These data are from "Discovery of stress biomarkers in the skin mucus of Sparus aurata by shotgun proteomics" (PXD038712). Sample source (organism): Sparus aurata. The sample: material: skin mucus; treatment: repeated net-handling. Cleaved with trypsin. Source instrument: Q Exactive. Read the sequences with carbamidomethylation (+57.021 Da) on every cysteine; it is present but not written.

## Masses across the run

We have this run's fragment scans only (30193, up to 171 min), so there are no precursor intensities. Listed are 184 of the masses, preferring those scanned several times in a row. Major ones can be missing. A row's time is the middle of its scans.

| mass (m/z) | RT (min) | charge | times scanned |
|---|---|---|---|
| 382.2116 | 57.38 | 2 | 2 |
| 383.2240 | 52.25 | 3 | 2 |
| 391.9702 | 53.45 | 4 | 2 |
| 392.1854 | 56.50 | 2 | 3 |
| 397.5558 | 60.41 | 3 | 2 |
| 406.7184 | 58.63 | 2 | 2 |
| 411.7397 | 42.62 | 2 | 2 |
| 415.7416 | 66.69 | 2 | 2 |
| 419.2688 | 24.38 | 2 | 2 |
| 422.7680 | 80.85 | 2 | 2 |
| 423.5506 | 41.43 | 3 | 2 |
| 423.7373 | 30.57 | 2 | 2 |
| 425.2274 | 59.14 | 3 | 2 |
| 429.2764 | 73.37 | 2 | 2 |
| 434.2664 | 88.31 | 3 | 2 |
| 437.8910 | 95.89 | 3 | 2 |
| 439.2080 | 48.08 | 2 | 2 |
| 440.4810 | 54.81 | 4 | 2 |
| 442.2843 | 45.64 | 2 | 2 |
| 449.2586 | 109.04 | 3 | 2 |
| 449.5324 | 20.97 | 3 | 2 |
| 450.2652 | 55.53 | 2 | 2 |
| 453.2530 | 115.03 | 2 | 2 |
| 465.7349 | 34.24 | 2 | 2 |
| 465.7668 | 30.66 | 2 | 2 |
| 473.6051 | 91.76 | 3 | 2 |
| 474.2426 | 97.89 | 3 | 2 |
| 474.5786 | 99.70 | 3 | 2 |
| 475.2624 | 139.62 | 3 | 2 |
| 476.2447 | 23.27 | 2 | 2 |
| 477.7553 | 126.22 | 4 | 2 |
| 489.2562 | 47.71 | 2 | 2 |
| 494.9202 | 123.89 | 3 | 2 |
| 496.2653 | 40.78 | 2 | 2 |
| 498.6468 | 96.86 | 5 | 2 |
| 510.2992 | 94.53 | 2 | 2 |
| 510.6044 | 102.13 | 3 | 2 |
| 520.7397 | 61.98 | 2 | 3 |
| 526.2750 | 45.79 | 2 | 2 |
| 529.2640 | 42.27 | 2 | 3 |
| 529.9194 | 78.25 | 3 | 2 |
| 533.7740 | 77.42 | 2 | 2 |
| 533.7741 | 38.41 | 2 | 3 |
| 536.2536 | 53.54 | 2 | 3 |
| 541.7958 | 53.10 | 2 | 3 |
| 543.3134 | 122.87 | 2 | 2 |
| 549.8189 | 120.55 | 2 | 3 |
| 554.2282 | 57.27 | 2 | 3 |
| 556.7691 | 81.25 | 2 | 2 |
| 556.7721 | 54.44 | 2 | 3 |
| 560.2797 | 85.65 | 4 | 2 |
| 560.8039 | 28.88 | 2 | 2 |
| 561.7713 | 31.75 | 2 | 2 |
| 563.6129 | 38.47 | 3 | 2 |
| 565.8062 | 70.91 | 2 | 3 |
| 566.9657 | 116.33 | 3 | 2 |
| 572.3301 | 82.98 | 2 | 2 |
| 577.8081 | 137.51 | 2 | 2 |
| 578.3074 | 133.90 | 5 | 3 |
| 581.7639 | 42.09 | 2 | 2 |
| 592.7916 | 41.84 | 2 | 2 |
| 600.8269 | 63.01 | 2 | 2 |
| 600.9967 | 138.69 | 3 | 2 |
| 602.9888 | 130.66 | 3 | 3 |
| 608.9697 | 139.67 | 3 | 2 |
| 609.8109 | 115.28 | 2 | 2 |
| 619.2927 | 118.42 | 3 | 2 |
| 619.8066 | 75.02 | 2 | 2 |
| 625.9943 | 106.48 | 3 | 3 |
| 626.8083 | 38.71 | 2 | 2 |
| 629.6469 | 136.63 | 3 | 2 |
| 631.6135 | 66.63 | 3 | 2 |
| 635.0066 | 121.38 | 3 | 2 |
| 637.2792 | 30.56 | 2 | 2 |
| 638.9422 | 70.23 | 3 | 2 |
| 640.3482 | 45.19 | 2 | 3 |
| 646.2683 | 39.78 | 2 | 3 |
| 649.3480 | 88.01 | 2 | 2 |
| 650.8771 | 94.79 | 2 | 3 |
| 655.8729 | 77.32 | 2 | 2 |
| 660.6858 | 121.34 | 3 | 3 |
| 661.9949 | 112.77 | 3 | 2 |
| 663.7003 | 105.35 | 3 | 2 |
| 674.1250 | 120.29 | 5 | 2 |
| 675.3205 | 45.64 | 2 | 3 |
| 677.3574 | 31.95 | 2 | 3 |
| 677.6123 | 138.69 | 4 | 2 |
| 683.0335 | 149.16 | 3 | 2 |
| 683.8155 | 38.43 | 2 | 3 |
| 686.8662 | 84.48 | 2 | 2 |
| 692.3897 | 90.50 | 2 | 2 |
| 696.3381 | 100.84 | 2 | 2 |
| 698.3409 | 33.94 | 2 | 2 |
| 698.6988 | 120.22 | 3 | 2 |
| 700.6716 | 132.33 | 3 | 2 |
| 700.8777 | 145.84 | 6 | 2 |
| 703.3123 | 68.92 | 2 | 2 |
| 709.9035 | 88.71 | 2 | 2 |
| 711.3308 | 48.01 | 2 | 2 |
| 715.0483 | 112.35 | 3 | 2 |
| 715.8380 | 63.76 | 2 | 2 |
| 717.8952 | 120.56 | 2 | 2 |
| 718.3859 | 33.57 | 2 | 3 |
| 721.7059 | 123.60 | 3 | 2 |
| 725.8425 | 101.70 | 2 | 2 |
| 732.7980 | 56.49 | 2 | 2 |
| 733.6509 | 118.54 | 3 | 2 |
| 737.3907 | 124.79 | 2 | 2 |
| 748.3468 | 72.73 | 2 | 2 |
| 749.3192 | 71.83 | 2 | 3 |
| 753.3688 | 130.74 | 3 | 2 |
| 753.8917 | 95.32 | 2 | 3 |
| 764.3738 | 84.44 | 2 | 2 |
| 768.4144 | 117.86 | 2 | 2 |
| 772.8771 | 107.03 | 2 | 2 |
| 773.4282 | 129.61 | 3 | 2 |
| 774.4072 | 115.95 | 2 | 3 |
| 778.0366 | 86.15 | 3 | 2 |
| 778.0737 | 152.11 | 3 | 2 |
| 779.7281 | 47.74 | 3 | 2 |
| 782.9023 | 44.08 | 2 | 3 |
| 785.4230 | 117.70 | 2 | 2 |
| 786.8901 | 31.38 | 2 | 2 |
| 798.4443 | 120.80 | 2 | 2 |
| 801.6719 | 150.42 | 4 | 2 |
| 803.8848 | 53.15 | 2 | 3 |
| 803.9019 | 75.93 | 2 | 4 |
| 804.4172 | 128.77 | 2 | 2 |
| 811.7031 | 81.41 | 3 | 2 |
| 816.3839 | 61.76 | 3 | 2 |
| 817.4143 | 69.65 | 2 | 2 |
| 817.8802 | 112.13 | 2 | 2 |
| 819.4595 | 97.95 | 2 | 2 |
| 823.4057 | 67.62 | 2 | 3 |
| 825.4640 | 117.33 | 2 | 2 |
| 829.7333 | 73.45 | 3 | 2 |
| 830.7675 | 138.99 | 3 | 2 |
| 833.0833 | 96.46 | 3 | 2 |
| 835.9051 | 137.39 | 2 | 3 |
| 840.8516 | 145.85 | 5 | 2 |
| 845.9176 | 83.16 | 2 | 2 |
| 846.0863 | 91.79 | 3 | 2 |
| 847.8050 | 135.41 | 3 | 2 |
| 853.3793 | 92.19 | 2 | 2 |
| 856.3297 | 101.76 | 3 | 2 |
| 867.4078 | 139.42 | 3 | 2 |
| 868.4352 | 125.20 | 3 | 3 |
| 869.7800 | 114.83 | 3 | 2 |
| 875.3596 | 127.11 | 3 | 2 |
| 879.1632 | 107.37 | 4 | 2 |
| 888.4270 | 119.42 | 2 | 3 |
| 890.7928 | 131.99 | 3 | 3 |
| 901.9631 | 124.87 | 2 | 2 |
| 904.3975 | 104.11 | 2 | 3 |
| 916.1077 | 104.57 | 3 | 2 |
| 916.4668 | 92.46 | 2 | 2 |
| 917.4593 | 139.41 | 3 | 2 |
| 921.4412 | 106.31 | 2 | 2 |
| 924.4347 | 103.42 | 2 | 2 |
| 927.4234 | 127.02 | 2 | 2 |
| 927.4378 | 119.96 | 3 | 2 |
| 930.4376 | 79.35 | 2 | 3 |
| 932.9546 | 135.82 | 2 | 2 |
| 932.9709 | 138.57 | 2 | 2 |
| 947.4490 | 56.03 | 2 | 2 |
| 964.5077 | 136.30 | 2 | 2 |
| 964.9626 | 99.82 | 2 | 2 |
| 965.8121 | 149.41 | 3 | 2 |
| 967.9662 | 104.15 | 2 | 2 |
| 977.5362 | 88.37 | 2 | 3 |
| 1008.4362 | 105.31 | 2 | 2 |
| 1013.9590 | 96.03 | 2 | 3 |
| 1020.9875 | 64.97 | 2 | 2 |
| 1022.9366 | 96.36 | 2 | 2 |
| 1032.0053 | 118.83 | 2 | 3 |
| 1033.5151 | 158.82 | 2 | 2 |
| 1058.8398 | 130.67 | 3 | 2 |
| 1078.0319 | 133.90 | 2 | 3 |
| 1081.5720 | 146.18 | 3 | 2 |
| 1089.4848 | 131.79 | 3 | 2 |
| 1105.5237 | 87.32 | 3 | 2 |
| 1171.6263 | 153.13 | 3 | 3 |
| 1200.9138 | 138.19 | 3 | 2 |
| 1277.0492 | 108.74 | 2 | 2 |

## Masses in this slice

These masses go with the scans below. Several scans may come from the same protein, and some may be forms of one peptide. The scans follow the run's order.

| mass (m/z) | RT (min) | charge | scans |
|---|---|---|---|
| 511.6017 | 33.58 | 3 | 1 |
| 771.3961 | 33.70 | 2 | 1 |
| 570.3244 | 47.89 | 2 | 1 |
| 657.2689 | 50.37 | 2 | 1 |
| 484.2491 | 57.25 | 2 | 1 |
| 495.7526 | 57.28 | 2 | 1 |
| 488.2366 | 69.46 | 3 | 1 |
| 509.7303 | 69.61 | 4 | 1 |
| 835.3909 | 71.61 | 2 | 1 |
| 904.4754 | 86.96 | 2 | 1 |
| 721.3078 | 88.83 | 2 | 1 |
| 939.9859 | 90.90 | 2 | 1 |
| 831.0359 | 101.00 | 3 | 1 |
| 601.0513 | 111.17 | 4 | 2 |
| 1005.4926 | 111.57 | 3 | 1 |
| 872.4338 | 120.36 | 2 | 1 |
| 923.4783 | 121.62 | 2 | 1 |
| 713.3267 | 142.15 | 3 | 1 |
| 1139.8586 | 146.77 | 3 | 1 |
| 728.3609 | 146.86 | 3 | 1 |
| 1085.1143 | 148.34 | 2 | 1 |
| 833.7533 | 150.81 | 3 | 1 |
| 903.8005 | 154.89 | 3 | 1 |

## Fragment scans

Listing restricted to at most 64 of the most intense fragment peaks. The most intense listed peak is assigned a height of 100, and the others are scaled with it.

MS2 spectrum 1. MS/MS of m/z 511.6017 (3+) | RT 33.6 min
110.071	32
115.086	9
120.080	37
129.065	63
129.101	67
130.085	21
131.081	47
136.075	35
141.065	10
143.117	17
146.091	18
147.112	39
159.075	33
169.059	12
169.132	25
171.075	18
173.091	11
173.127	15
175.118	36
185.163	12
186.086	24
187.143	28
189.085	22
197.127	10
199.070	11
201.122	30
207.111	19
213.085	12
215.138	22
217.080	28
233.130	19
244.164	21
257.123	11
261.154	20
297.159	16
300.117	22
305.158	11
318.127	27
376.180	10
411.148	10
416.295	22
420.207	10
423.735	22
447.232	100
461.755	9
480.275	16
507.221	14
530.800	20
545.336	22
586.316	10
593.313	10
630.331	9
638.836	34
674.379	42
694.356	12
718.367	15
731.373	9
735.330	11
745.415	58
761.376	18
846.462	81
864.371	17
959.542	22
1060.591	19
Possible sequences: {"AGQSETLTAEELRK": "confident"}
Source protein: ubiquitinyl hydrolase 1 (ATXN3, A0A671W4T9)
Assignments: 846.46 (y7); 129.10 (y1-H2O); 129.07 (b2); 745.42 (y6); 674.38 (y5); 147.11 (y1); 638.84 (y11++); 318.13 (int SET); 959.54 (y8); 300.12 (int SET-H2O); 423.74 (y7++); 416.30 (y3); 545.34 (y4); 130.09 (y1-NH3); 530.80 (y9++); 1060.59 (y9); 480.28 (y8++); 694.36 (y12-NH3++); 257.12 (b3); 586.32 (y10-H2O++); 731.37 (y13++)
Looks chimeric with: SAEDLMDNK, charge 2, m/z 511.73; its peaks: 159.08 (b2); 261.15 (y2); 376.18 (y3); 507.22 (y4); 735.33 (y6); 864.37 (y7)

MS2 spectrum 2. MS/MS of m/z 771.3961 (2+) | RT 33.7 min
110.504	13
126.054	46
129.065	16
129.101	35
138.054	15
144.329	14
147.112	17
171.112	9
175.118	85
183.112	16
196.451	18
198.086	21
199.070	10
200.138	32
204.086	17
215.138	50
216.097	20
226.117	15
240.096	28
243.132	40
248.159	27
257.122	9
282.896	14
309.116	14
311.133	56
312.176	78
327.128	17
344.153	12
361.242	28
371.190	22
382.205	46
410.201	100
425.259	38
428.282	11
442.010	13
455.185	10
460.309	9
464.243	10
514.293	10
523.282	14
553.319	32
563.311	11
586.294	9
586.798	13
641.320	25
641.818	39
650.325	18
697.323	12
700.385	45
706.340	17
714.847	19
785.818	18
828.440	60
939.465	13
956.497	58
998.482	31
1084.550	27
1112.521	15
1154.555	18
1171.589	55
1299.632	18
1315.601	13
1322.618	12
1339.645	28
Possible sequences: {"IEQSQQQFQIHR": "confident"}
Source protein: ADP-ribosylation factor interacting protein 1 (arfaptin 1) (ARFIP1, A0A671XL73)
Assignments: 175.12 (y1); 312.18 (y2); 828.44 (y6); 956.50 (y7); 1171.59 (y9); 215.14 (a2); 700.39 (y5); 243.13 (b2); 641.82 (y10-NH3++); 425.26 (y3); 553.32 (y4); 1084.55 (y8); 641.32 (y10-H2O++); 371.19 (b3); 198.09 (int QS-H2O); 216.10 (int QS); 714.85 (y11++); 1299.63 (y10); 1154.56 (y9-NH3); 650.33 (y10++); 706.34 (y11-NH3++); 939.47 (y7-NH3); 344.15 (int QSQ); 257.12 (int QQ); 586.29 (y9++)

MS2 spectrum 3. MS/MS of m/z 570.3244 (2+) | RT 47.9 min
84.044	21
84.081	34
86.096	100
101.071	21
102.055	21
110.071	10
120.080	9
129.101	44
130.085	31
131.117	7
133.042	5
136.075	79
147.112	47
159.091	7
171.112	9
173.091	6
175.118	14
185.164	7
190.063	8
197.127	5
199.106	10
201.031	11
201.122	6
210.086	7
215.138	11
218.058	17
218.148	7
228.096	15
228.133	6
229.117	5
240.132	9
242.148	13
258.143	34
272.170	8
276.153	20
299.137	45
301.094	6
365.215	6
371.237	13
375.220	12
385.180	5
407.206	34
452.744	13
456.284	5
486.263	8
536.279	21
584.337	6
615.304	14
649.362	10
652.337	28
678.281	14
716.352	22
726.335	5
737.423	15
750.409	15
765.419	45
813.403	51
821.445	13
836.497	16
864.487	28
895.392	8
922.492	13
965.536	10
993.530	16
Possible sequences: {"(ac)-ADRPVAIVEK": "confident"}
Source protein: ATP synthase subunit f (ATP5J2, A0A0F6MX12)
Assignments: 86.10 (imm L/I); 147.11 (y1); 765.42 (b7); 129.10 (y1-H2O); 84.08 (imm K-NH3); 258.14 (y2-H2O); 130.09 (y1-NH3); 652.34 (b6); 864.49 (b8); 102.06 (imm E); 84.04 (imm E-H2O); 276.15 (y2); 993.53 (b9); 836.50 (a8); 737.42 (a7); 375.22 (y3); 965.54 (a9); 456.28 (y8++); 385.18 (b3)
Looks chimeric with: GCTATLGNFAK, charge 2, m/z 570.28; its peaks: 218.06 (b2); 218.15 (y2); 365.22 (y3); 536.28 (y5); 649.36 (y6); 750.41 (y7); 821.45 (y8); 922.49 (y9)

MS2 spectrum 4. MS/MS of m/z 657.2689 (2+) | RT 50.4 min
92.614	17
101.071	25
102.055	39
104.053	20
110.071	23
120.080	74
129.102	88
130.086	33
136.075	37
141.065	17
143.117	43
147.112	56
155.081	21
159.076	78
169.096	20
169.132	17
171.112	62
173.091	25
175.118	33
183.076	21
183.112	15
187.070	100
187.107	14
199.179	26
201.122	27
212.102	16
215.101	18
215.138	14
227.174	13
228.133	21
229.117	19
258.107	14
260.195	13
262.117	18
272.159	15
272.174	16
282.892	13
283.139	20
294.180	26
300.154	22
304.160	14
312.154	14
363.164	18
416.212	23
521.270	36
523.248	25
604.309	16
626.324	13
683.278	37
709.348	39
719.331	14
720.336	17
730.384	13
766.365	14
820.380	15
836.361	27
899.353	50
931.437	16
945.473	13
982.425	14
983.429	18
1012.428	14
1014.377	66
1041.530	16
Possible sequences: {"DALDSECGGDFK": "confident"}
Source protein: Annexin (anxa13l, A0A671VCV7)
Assignments: 187.07 (b2); 129.10 (y1-H2O); 159.08 (a2); 120.08 (imm F); 1014.38 (y9); 147.11 (y1); 899.35 (y8); 102.06 (imm E); 683.28 (y6); 130.09 (y1-NH3); 294.18 (y2); 523.25 (y5); 300.15 (b3); 272.16 (a3)

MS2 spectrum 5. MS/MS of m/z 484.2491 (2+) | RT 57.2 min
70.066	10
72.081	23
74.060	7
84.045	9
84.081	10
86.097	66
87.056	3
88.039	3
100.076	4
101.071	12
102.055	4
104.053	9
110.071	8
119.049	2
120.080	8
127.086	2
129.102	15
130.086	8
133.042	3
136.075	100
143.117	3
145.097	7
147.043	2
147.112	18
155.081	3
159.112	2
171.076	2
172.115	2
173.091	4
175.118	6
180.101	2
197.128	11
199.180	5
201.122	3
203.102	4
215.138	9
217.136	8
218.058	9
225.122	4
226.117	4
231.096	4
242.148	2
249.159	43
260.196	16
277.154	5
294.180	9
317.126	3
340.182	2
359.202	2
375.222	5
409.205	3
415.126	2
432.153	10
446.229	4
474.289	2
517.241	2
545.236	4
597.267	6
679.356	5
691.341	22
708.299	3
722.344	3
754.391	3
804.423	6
Possible sequences: {"YLGCVDIK": "confident"}
Source protein: 26S proteasome non-ATPase regulatory subunit 13 (PSMD13, A0A671WLZ0)
Assignments: 136.08 (imm Y); 86.10 (imm L/I); 249.16 (a2); 72.08 (imm V); 691.34 (y6); 147.11 (y1); 260.20 (y2); 129.10 (y1-H2O); 84.08 (imm K-NH3); 432.15 (int GCVD); 218.06 (int GC); 130.09 (y1-NH3); 804.42 (y7); 375.22 (y3); 277.15 (b2); 133.04 (imm C(cam)); 708.30 (b6); 88.04 (imm D); 317.13 (int GCV); 474.29 (y4)

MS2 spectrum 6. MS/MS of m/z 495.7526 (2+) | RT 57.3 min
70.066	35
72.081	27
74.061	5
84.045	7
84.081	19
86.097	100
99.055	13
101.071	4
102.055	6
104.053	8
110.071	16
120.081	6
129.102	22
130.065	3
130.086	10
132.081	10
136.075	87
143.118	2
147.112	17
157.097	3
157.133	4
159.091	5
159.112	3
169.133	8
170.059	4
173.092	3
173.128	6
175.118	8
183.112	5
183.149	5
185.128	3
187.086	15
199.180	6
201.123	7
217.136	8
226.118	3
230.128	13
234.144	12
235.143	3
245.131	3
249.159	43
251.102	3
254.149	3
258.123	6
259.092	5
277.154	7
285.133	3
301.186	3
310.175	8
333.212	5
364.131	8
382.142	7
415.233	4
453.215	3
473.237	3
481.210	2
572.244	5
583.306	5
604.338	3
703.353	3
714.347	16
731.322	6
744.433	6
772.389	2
Possible sequences: {"YIMSYVSK": "confident"}
Source protein: Osteoclast-stimulating factor 1 (myo1eb, A0A671UE07)
Assignments: 86.10 (imm L/I); 136.08 (imm Y); 249.16 (a2); 72.08 (imm V); 129.10 (y1-H2O); 84.08 (imm K-NH3); 147.11 (y1); 714.35 (y6); 234.14 (y2); 130.09 (y1-NH3); 364.13 (int MSY-H2O); 217.14 (int IM-CO); 104.05 (imm M); 382.14 (int MSY); 277.15 (b2); 583.31 (y5); 333.21 (y3); 251.10 (int SY); 245.13 (int IM); 481.21 (int MSYV)

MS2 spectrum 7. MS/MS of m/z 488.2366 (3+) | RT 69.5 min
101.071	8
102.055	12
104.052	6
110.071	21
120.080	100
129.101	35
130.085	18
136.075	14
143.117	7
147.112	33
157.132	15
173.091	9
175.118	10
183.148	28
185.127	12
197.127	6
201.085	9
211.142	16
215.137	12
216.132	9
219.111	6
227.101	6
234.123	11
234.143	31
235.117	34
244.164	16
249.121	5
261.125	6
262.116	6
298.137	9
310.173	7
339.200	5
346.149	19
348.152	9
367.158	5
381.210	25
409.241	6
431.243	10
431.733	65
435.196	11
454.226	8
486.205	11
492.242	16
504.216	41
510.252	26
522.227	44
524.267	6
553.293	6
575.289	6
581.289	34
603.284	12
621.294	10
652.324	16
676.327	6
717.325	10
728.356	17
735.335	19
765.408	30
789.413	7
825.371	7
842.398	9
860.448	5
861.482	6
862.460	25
Possible sequences: {"HPEASVNFAEFSK": "confident"}
Source protein: High mobility group-T protein-like (LOC115594324, A0A671YGC2)
Assignments: 120.08 (imm F); 522.23 (b5); 504.22 (b5-H2O); 129.10 (y1-H2O); 581.29 (y5); 235.12 (b2); 147.11 (y1); 234.14 (y2); 510.25 (y4); 381.21 (y3); 110.07 (imm H); 346.15 (b3-H2O); 735.34 (b7); 130.09 (y1-NH3); 728.36 (y6); 492.24 (y4-H2O); 603.28 (b6-H2O); 102.06 (imm E); 435.20 (b4); 234.12 (int NF-CO); 621.29 (b6); 717.33 (b7-H2O); 173.09 (int EA-CO); 298.14 (int PEA); 201.09 (int EA); 216.13 (y2-H2O); 348.15 (int FAE); 842.40 (y7); 825.37 (y7-NH3); 219.11 (int FA); 227.10 (int PE); 262.12 (int NF)

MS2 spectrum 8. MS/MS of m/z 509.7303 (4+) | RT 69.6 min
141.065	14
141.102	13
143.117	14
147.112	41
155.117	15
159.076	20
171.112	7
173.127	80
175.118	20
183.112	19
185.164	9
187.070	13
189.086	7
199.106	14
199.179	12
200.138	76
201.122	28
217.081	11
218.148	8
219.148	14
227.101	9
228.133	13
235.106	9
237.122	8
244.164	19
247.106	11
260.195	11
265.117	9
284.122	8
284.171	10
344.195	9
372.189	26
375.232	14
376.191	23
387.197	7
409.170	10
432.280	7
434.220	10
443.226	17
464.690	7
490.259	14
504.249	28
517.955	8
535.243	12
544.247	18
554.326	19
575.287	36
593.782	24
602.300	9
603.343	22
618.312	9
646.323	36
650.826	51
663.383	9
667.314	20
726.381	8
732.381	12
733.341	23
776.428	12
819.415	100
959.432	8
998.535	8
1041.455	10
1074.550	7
Possible sequences: {"MSSYAYFVQTCREEHK": "fairly confident"}
Source protein: High mobility group-T protein-like (LOC115594324, A0A671YGC2)
Assignments: 147.11 (y1); 593.78 (y9++); 667.31 (y10++); 544.25 (y8++); 535.24 (y8-H2O++); 284.17 (y2); 959.43 (y7)

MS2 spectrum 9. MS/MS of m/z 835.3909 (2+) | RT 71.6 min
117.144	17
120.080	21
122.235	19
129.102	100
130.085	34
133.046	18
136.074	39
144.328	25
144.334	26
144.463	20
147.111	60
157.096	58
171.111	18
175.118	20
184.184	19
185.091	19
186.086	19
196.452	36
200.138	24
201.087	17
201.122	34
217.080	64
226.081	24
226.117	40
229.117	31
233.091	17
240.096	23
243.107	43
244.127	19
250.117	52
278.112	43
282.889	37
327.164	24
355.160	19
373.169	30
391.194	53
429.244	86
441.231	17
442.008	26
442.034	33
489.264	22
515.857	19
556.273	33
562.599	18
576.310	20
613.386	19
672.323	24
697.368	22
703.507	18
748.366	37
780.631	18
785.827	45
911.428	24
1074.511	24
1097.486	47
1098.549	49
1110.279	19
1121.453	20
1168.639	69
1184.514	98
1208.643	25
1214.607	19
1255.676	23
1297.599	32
Possible sequences: {"GVSELSGEYCVENVK": "confident"}
Source protein: eEF1A lysine and N-terminal methyltransferase (METTL13, A0A671UZ27)
Assignments: 129.10 (a2); 1184.51 (y10); 147.11 (y1); 157.10 (b2); 1097.49 (y9); 226.12 (b3-H2O); 136.07 (imm Y); 748.37 (y6); 130.09 (y1-NH3); 1297.60 (y11); 373.17 (b4); 911.43 (y7); 489.26 (y4); 244.13 (b3); 355.16 (b4-H2O)

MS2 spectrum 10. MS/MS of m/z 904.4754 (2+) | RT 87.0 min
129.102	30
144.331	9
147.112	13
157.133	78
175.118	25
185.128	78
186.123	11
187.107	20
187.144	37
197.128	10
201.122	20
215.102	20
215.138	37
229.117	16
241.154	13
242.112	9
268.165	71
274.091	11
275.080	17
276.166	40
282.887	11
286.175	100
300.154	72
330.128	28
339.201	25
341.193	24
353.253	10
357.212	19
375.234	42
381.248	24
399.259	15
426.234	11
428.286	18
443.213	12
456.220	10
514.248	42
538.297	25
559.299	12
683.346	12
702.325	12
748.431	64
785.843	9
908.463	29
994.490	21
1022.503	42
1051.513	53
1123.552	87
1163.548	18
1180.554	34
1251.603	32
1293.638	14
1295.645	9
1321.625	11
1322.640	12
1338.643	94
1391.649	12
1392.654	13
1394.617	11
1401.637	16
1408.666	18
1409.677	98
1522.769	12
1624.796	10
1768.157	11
Possible sequences: {"AITIASQTNCPLYVTR": "confident"}
Source protein: Dihydropyrimidinase like 3 (dpysl3, A0A671Y1D7)
Assignments: 286.18 (b3); 1409.68 (y12); 1338.64 (y11); 1123.55 (y9); 157.13 (a2); 185.13 (b2); 268.17 (b3-H2O); 748.43 (y6); 375.23 (y3); 1022.50 (y8); 276.17 (y2); 187.14 (int IT-CO); 215.14 (int IT); 1251.60 (y10); 908.46 (y7); 175.12 (y1); 538.30 (y4); 381.25 (b4-H2O); 201.12 (int VT); 275.08 (int NC); 399.26 (b4); 1392.65 (y12-NH3); 1322.64 (y11-NH3 iso1); 1522.77 (y13); 1321.63 (y11-NH3); 197.13 (int IT-H2O)
Looks chimeric with: AIDVDIEGPDVNIDGHK, charge 2, m/z 903.94; its peaks: 147.11 (y1); 300.15 (b3); 341.19 (y3); 456.22 (y4); 514.25 (b5); 683.35 (y6); 994.49 (y9); 1051.51 (y10); 1180.55 (y11); 1293.64 (y12); 1408.67 (y13)

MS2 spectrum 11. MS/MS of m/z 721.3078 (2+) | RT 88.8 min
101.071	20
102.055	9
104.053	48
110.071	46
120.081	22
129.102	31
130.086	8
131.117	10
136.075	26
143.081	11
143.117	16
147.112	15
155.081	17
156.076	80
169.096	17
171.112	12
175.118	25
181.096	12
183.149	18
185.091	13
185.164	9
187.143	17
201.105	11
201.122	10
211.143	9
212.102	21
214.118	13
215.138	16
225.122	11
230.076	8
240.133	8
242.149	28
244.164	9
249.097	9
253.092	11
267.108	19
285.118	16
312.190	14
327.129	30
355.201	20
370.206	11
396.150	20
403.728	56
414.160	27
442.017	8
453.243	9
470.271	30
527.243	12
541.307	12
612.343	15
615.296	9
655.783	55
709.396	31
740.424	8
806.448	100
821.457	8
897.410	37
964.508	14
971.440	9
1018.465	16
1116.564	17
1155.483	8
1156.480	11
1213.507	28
Possible sequences: {"MPGGDSPSWLEEH": "confident"}
Source protein: ADP-ribosylation factor interacting protein 1 (arfaptin 1) (ARFIP1, A0A671XL73)
Assignments: 156.08 (y1); 655.78 (y12++); 104.05 (imm M); 110.07 (imm H); 897.41 (y7); 327.13 (int PGGD); 1213.51 (y11); 414.16 (y3); 212.10 (int PGG); 396.15 (y3-H2O); 267.11 (y2-H2O); 285.12 (y2); 527.24 (y4); 201.11 (a2); 1156.48 (y10); 102.06 (imm E); 230.08 (int GGD)

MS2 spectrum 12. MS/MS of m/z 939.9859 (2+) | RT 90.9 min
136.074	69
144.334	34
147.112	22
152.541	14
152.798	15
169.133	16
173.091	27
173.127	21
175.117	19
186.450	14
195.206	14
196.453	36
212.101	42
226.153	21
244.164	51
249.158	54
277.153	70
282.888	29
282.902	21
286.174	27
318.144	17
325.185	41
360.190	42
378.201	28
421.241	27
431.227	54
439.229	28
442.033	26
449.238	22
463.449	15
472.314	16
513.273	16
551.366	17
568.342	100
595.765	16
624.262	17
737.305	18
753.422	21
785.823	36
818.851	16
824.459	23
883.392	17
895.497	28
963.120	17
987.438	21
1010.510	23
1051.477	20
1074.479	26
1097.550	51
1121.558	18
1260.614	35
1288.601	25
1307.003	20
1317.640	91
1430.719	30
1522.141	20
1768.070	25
Possible sequences: {"LYTAIGYSDAAANPNLPK": "confident"}
Source protein: Vacuolar protein sorting 13 homolog A (VPS13A, A0A671VHT8)
Assignments: 568.34 (y5); 1317.64 (y13); 277.15 (b2); 136.07 (imm Y); 431.23 (b4-H2O); 249.16 (a2); 244.16 (y2); 1097.55 (y11); 212.10 (int NP); 360.19 (b3-H2O); 325.19 (int PNL); 1260.61 (y12); 1430.72 (y14); 378.20 (b3); 439.23 (int NPNL); 895.50 (y9); 286.17 (int TAI); 173.09 (int TA); 421.24 (a4); 1010.51 (y10); 824.46 (y8); 147.11 (y1); 449.24 (b4); 226.15 (y2-H2O); 753.42 (y7)

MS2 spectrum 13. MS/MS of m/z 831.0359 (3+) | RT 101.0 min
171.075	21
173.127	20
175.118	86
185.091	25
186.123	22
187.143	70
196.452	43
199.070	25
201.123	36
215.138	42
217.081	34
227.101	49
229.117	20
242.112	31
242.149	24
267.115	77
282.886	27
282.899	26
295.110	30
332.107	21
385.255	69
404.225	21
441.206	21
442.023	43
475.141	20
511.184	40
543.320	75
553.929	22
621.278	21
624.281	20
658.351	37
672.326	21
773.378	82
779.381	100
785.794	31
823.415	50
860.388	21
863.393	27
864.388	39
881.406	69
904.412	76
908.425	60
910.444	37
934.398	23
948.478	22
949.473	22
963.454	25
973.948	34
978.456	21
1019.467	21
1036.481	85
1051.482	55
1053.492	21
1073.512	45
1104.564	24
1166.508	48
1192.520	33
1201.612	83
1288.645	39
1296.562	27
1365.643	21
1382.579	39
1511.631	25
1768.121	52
Possible sequences: {"QHQTGSLEVESEDFMDDGTPIR": "confident"}
Source protein: 5-oxoprolinase, ATP-hydrolysing (OPLAH, A0A671WEW8)
Assignments: 175.12 (y1); 773.38 (y7); 904.41 (y8); 543.32 (y5); 881.41 (b8); 385.26 (y3); 1051.48 (y9); 1166.51 (y10); 864.39 (b8-NH3); 1382.58 (y12); 658.35 (y6); 863.39 (b8-H2O); 1511.63 (y13); 963.45 (b9-NH3); 441.21 (b8++); 332.11 (int SED); 621.28 (b6-H2O)

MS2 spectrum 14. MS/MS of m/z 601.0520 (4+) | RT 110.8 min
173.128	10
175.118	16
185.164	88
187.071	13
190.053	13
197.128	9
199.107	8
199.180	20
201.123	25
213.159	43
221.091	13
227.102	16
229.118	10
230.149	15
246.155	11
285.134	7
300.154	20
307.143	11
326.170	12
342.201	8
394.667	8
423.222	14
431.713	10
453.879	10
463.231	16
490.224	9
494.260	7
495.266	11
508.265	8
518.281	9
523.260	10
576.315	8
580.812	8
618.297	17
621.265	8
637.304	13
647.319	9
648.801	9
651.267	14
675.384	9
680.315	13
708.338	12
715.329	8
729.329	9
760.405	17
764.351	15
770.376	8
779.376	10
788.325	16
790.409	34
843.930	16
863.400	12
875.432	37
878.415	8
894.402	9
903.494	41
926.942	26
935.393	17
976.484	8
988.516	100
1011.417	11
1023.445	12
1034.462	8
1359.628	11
Possible sequences: {"YGVTKPPLDAPEVVFHCQMGR": "fairly confident"}
Source protein: Thiosulfate sulfurtransferase like domain containing 1 (tstd1, A0A671WG43)
Assignments: 926.94 (y16++); 935.39 (y7); 618.30 (y16+++); 788.33 (y6); 175.12 (y1); 651.27 (y5); 680.32 (y11++); 221.09 (b2); 1359.63 (y11); 453.88 (y11+++); 1034.46 (y8); 394.67 (y6++); 878.42 (y15++)

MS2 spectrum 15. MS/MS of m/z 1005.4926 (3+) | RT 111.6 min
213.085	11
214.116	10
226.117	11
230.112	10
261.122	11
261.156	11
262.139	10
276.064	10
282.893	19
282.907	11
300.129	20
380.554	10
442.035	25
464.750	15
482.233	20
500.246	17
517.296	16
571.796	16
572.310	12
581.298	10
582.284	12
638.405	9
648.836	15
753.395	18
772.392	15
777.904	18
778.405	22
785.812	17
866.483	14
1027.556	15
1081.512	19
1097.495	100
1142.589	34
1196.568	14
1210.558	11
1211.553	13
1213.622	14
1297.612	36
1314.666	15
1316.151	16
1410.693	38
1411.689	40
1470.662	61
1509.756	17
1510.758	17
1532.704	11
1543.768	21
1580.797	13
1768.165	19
Possible sequences: {"RPGLTFQQVDATQTPYEDASYQAALDK as its M+1 isotope": "fairly confident"}
Source protein: eEF1A lysine and N-terminal methyltransferase (METTL13, A0A671UZ27)
Assignments: 1470.66 (y13); 1142.59 (b10); 1543.77 (b14); 1081.51 (y10); 571.80 (b10++); 517.30 (y5); 1314.67 (b12); 648.84 (b12-H2O++); 772.39 (b14++); 464.75 (b8++); 1027.56 (b9); 1213.62 (b11); 1211.55 (y11 iso1); 1210.56 (y11); 262.14 (y2)

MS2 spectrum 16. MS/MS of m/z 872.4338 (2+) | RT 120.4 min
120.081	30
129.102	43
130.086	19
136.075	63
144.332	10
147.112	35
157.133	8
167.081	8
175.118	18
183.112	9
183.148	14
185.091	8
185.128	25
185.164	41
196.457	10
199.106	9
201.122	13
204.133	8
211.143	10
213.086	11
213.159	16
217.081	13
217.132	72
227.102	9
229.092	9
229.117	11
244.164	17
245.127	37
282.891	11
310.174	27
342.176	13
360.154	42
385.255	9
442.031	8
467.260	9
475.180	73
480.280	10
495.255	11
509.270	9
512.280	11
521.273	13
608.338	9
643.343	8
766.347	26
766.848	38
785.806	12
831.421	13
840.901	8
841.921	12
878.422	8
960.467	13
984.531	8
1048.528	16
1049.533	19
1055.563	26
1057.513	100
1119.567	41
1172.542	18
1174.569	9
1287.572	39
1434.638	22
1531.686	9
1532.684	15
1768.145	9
Possible sequences: {"LVPFDDPESTYGLYK": "fairly confident"}
Source protein: 6-phosphogluconolactonase (PGLS, A0A671XR35)
Assignments: 1057.51 (y9); 475.18 (int PFDD); 136.08 (imm Y); 129.10 (y1-H2O); 360.15 (int PFD); 185.16 (a2); 1287.57 (y11); 766.85 (y13++ iso1); 147.11 (y1); 120.08 (imm F); 310.17 (y2); 766.35 (y13++); 1434.64 (y12); 130.09 (y1-NH3); 1172.54 (y10); 213.16 (b2); 1532.68 (y13 iso1); 960.47 (y8); 831.42 (y7); 480.28 (y4); 1531.69 (y13); 643.34 (y5)

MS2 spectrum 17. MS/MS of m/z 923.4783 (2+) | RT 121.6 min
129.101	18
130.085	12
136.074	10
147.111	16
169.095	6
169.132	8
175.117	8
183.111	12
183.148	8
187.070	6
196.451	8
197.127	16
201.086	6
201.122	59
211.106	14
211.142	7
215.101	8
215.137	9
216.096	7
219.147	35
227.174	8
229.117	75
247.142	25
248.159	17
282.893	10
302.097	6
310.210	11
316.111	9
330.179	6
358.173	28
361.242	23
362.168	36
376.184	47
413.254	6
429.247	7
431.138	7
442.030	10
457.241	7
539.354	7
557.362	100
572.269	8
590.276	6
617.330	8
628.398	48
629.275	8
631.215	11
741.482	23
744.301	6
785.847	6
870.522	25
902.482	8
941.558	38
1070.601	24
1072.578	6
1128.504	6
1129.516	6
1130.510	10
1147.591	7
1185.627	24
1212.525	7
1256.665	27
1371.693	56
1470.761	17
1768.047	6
Possible sequences: {"EVFVDADEAEIAPVLTK": "confident"}
Source protein: FAD synthase (FLAD1, A0A671W929)
Assignments: 557.36 (y5); 229.12 (b2); 201.12 (a2); 1371.69 (y13); 628.40 (y6); 376.18 (b3); 941.56 (y9); 362.17 (int FVD); 219.15 (int VF-CO); 358.17 (b3-H2O); 1256.67 (y12); 247.14 (int VF); 870.52 (y8); 1070.60 (y10); 1185.63 (y11); 361.24 (y3); 741.48 (y7); 129.10 (y1-H2O); 248.16 (y2); 1470.76 (y14); 197.13 (int PV); 147.11 (y1); 211.11 (b2-H2O); 130.09 (y1-NH3); 310.21 (int PVL); 316.11 (int ADE); 215.14 (int LT); 572.27 (b5-H2O); 169.13 (int PV-CO); 215.10 (int VD); 457.24 (b4-H2O); 539.35 (y5-H2O); 431.14 (int DADE); 169.10 (int AP); 187.07 (int DA); 302.10 (int DAD); 590.28 (b5); 201.09 (int EA)

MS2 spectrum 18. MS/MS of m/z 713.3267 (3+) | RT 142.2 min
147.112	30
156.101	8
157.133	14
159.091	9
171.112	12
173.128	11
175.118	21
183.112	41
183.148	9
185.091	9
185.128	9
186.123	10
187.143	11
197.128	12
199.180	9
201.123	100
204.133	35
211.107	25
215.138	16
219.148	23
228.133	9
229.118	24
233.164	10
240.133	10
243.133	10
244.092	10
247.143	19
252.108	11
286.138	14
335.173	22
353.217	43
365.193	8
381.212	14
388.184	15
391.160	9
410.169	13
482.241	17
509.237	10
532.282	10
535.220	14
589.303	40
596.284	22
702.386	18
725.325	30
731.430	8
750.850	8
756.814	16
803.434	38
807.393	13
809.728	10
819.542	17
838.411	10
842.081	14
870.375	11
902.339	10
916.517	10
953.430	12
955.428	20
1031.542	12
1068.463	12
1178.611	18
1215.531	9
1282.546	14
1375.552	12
Possible sequences: {"EVGILNHCFDDIENFMGK": "confident"}
Source protein: Epidermal growth factor receptor kinase substrate 8-like protein 1 (LOC115571062, A0A671W3Y2)
Assignments: 201.12 (a2); 204.13 (y2); 147.11 (y1); 725.33 (y6); 211.11 (b2-H2O); 229.12 (b2); 596.28 (y5); 335.17 (y3); 955.43 (y16++); 482.24 (y4); 756.81 (y12++); 215.14 (int IE-CO); 1282.55 (b11-H2O); 286.14 (b3); 381.21 (b4-H2O); 953.43 (y8); 171.11 (int GI); 1375.55 (y11); 1068.46 (y9); 870.38 (y14++); 252.11 (int NH); 244.09 (int EN); 838.41 (y7); 243.13 (int IE); 186.12 (y2-H2O); 228.13 (int LN); 1215.53 (y10); 391.16 (int ENF); 365.19 (int LNH)

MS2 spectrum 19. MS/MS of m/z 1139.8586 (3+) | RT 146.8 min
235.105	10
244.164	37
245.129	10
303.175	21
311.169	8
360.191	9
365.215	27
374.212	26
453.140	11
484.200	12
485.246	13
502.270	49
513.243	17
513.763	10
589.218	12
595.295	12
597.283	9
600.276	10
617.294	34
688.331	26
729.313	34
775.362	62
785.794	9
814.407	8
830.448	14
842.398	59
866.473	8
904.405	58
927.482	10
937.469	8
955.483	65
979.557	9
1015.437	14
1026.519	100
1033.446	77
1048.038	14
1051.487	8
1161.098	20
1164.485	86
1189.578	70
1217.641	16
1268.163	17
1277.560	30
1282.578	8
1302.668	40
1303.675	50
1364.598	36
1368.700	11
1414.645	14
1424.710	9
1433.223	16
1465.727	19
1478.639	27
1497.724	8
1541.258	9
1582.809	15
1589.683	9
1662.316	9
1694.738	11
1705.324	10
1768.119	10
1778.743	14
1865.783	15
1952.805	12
Possible sequences: {"DFIHSELLAYLYSSGDQNSLMEESADQAQR": "confident"}
Source protein: Dynamin-2 (DNM2, A0A671YUL6)
Assignments: 1026.52 (b9); 1164.49 (y10); 1033.45 (y9); 1189.58 (b10); 955.48 (b8); 775.36 (y7); 842.40 (b7); 904.41 (y8); 1303.68 (b11 iso1); 502.27 (y4); 1302.67 (b11); 1364.60 (y12); 729.31 (b6); 617.29 (y5); 1277.56 (y11); 1478.64 (y13); 374.21 (y3); 688.33 (y6); 303.18 (y2); 1465.73 (b12); 513.24 (b4); 1865.78 (y17); 1778.74 (y16); 1015.44 (y9-H2O); 485.25 (y4-NH3); 595.30 (b10++); 1952.81 (y18); 235.11 (a2); 600.28 (b5); 513.76 (b9++); 245.13 (int LM); 927.48 (a8); 1589.68 (y14-NH3); 937.47 (b8-H2O); 814.41 (a7)

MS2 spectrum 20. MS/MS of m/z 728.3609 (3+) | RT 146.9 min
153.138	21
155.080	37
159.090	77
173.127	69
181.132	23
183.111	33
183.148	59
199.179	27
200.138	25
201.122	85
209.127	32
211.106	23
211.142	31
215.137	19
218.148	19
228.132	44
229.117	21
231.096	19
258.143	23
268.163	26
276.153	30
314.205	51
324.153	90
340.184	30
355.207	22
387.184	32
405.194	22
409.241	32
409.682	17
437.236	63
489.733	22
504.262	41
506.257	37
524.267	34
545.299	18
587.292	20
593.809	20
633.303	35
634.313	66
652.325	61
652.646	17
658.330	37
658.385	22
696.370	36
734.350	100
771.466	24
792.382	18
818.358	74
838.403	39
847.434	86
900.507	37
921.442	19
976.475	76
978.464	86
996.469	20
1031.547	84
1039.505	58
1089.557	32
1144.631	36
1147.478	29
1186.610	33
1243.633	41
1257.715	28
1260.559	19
Possible sequences: {"LNPPGLMSILDDVCATMHAK": "fairly confident"}
Source protein: Osteoclast-stimulating factor 1 (myo1eb, A0A671UE07)
Assignments: 978.46 (y18++); 201.12 (y2-NH3); 818.36 (y7); 314.21 (int SIL); 228.13 (b2); 658.33 (y6); 1147.48 (y10); 268.16 (int PGL); 200.14 (a2); 211.11 (b2-NH3); 355.21 (y3); 587.29 (y5); 1260.56 (y11); 218.15 (y2); 409.68 (y7++); 652.65 (y18+++)

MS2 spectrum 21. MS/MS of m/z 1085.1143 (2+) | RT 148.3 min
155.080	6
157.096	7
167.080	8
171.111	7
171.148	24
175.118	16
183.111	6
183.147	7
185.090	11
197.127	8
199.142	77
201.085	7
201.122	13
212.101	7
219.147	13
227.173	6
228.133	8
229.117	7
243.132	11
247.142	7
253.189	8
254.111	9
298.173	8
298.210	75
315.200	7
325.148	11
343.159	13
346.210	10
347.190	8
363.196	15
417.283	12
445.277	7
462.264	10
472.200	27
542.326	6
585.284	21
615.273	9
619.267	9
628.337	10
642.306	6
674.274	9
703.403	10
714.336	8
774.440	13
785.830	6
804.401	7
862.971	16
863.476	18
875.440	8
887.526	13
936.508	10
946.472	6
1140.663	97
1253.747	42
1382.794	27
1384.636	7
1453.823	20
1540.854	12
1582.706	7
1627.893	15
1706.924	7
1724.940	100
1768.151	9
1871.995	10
Possible sequences: {"VVVFPSSAELGPVLAQLVTSR": "confident"}
Source protein: 6-phosphogluconolactonase (PGLS, A0A671XR35)
Assignments: 1724.94 (y17); 1140.66 (y11); 199.14 (b2); 298.21 (b3); 1253.75 (y12); 1382.79 (y13); 472.20 (int PSSAE); 171.15 (a2); 585.28 (int PSSAEL); 1453.82 (y14); 863.48 (y17++ iso1); 862.97 (y17++); 175.12 (y1); 363.20 (y3); 1627.89 (y16); 201.12 (int VT); 219.15 (int VF-CO); 343.16 (int PSSA); 887.53 (y8); 774.44 (y7); 1540.85 (y15); 417.28 (a4); 185.09 (int PS); 243.13 (int EL); 346.21 (int VVF); 936.51 (y18++); 1872.00 (y18); 462.26 (y4); 703.40 (y6); 197.13 (int PV); 167.08 (int PS-H2O); 201.09 (int AE); 445.28 (b4); 157.10 (int PS-CO); 1706.92 (y17-H2O); 247.14 (int VF); 171.11 (int LG); 183.11 (int VT-H2O); 542.33 (b5); 155.08 (int GP)

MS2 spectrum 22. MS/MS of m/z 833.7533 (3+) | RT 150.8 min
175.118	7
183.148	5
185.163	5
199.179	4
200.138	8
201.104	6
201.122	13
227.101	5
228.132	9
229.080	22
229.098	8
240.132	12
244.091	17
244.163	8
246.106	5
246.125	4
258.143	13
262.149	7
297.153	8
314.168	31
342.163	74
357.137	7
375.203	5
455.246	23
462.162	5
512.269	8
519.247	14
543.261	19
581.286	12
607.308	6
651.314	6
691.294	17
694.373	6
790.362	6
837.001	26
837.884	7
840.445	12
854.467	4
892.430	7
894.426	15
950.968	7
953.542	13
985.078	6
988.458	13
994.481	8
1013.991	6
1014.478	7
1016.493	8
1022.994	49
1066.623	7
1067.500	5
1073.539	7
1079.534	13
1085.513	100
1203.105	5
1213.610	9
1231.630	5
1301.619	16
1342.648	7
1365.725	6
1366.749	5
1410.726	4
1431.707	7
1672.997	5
Possible sequences: {"(ac)-ADLLGSILNSMEKPPTVGDQESR": "confident"}
Source protein: Sperm-associated antigen 7 homolog (SPAG7, A0A671YT78)
Assignments: 1085.51 (y10); 342.16 (b3); 1022.99 (y19++); 314.17 (a3); 455.25 (b4); 229.08 (b2); 543.26 (y10++); 244.09 (int DQ); 691.29 (y6); 894.43 (y16++); 519.25 (y4); 1079.53 (y20++); 988.46 (y9); 201.12 (int SI); 258.14 (int EK); 581.29 (b6-H2O); 240.13 (int EK-H2O); 1213.61 (y11); 228.13 (int LN); 994.48 (y18++); 200.14 (int LN-CO); 512.27 (b5); 262.15 (y2); 950.97 (y17++); 837.88 (y15++); 1342.65 (y12); 1014.48 (y19-NH3++); 175.12 (y1); 694.37 (b7-H2O); 790.36 (y7); 607.31 (y11++); 1013.99 (y19-H2O++); 462.16 (int NSME); 1067.50 (y10-H2O)
Looks chimeric with: DLGALRDIVINANPAQPPLSLLVLHSLLSQR, charge 4, m/z 834.23; its peaks: 854.47 (b8); 953.54 (y8); 1066.62 (b10); 1673.00 (y15)

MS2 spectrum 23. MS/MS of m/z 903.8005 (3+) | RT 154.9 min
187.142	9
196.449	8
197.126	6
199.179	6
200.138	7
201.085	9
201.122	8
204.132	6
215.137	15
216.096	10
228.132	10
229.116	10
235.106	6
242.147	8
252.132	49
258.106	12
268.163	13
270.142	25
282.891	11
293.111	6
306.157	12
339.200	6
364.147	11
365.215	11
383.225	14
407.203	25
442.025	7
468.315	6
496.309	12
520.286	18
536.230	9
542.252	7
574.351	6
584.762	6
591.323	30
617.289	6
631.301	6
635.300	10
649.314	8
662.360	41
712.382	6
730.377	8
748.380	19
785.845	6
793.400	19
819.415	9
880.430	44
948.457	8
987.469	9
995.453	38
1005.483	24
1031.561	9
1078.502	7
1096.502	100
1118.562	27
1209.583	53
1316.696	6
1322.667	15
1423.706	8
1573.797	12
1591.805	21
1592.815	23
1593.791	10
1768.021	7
Possible sequences: {"LTAYEAVAEGIPATLITDSMAALTMR": "confident"}
Source protein: Methylthioribose-1-phosphate isomerase (MRI1, A0A671TKU8)
Assignments: 1096.50 (y10); 1209.58 (y11); 252.13 (y4-NH3++); 880.43 (y8); 662.36 (y6); 995.45 (y9); 591.32 (y5); 1118.56 (b11); 407.20 (y3); 270.14 (int PAT); 1005.48 (b10); 1592.82 (y15 iso1); 1591.81 (y15); 793.40 (y7); 748.38 (b7); 520.29 (y4); 1322.67 (y12); 215.14 (b2); 383.23 (int IPAT); 268.16 (b3-H2O); 306.16 (y2); 1573.80 (y15-H2O); 496.31 (int PATLI); 258.11 (int AEG); 364.15 (int AYE); 987.47 (b10-H2O); 201.09 (int EA); 187.14 (a2); 819.42 (b8); 1423.71 (y13); 730.38 (b7-H2O); 242.15 (int AVA); 649.31 (b6); 948.46 (b9); 631.30 (b6-H2O); 339.20 (int GIPA); 235.11 (int AY); 197.13 (b2-H2O); 293.11 (int YE)

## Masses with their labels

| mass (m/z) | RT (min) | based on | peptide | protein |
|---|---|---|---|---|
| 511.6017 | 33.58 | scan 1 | AGQSETLTAEELRK | ATXN3 |
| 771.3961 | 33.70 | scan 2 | IEQSQQQFQIHR | ARFIP1 |
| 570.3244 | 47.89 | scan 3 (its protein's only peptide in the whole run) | (ac)-ADRPVAIVEK | ATP5J2 (rests on one peptide) |
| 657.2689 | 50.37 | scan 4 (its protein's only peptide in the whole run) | DALDSECGGDFK | anxa13l (rests on one peptide) |
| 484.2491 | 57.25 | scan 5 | YLGCVDIK | PSMD13 |
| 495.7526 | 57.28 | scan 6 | YIMSYVSK | myo1eb |
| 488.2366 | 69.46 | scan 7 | HPEASVNFAEFSK | High mobility group-T protein-like (A0A671YGC2) |
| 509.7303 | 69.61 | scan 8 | MSSYAYFVQTCREEHK | High mobility group-T protein-like (A0A671YGC2) |
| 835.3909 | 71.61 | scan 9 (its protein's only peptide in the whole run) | GVSELSGEYCVENVK | METTL13 (rests on one peptide) |
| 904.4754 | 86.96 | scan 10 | AITIASQTNCPLYVTR | dpysl3 |
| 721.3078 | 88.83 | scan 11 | MPGGDSPSWLEEH | ARFIP1 |
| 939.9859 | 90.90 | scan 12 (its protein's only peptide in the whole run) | LYTAIGYSDAAANPNLPK | VPS13A (rests on one peptide) |
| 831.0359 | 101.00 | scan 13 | QHQTGSLEVESEDFMDDGTPIR | OPLAH |
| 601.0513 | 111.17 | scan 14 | YGVTKPPLDAPEVVFHCQMGR | tstd1 |
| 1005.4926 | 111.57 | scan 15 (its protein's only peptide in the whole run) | RPGLTFQQVDATQTPYEDASYQAALDK as its M+1 isotope | METTL13 (rests on one peptide) |
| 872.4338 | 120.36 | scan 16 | LVPFDDPESTYGLYK | PGLS |
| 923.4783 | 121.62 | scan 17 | EVFVDADEAEIAPVLTK | FLAD1 |
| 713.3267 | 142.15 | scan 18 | EVGILNHCFDDIENFMGK | Epidermal growth factor receptor kinase substrate 8-like protein 1 (A0A671W3Y2) |
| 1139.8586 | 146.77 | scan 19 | DFIHSELLAYLYSSGDQNSLMEESADQAQR | DNM2 |
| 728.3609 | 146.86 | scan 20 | LNPPGLMSILDDVCATMHAK | myo1eb |
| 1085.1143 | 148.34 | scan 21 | VVVFPSSAELGPVLAQLVTSR | PGLS |
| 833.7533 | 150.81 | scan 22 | (ac)-ADLLGSILNSMEKPPTVGDQESR | SPAG7 |
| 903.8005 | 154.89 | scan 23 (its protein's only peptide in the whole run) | LTAYEAVAEGIPATLITDSMAALTMR | MRI1 (rests on one peptide) |

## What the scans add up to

- Scans 2 and 11: 2 peptides of ADP-ribosylation factor interacting protein 1 (arfaptin 1) (ARFIP1, A0A671XL73). These scans cover residues 424-435 and 495-507 of its 507 residues.
- Scans 6 and 20: 2 peptides of Osteoclast-stimulating factor 1 (myo1eb, A0A671UE07). These scans cover residues 122-129 and 452-471 of its 1109 residues.
- Scans 7 and 8: 2 peptides of High mobility group-T protein-like (LOC115594324, A0A671YGC2). These scans cover residues 12-27 and 30-42 of its 206 residues.
- Scans 9 and 15: 2 peptides of eEF1A lysine and N-terminal methyltransferase (METTL13, A0A671UZ27). These scans cover residues 95-121 and 384-398 of its 696 residues.
- Scans 16 and 21: 2 peptides of 6-phosphogluconolactonase (PGLS, A0A671XR35). These scans cover residues 6-26 and 74-88 of its 253 residues.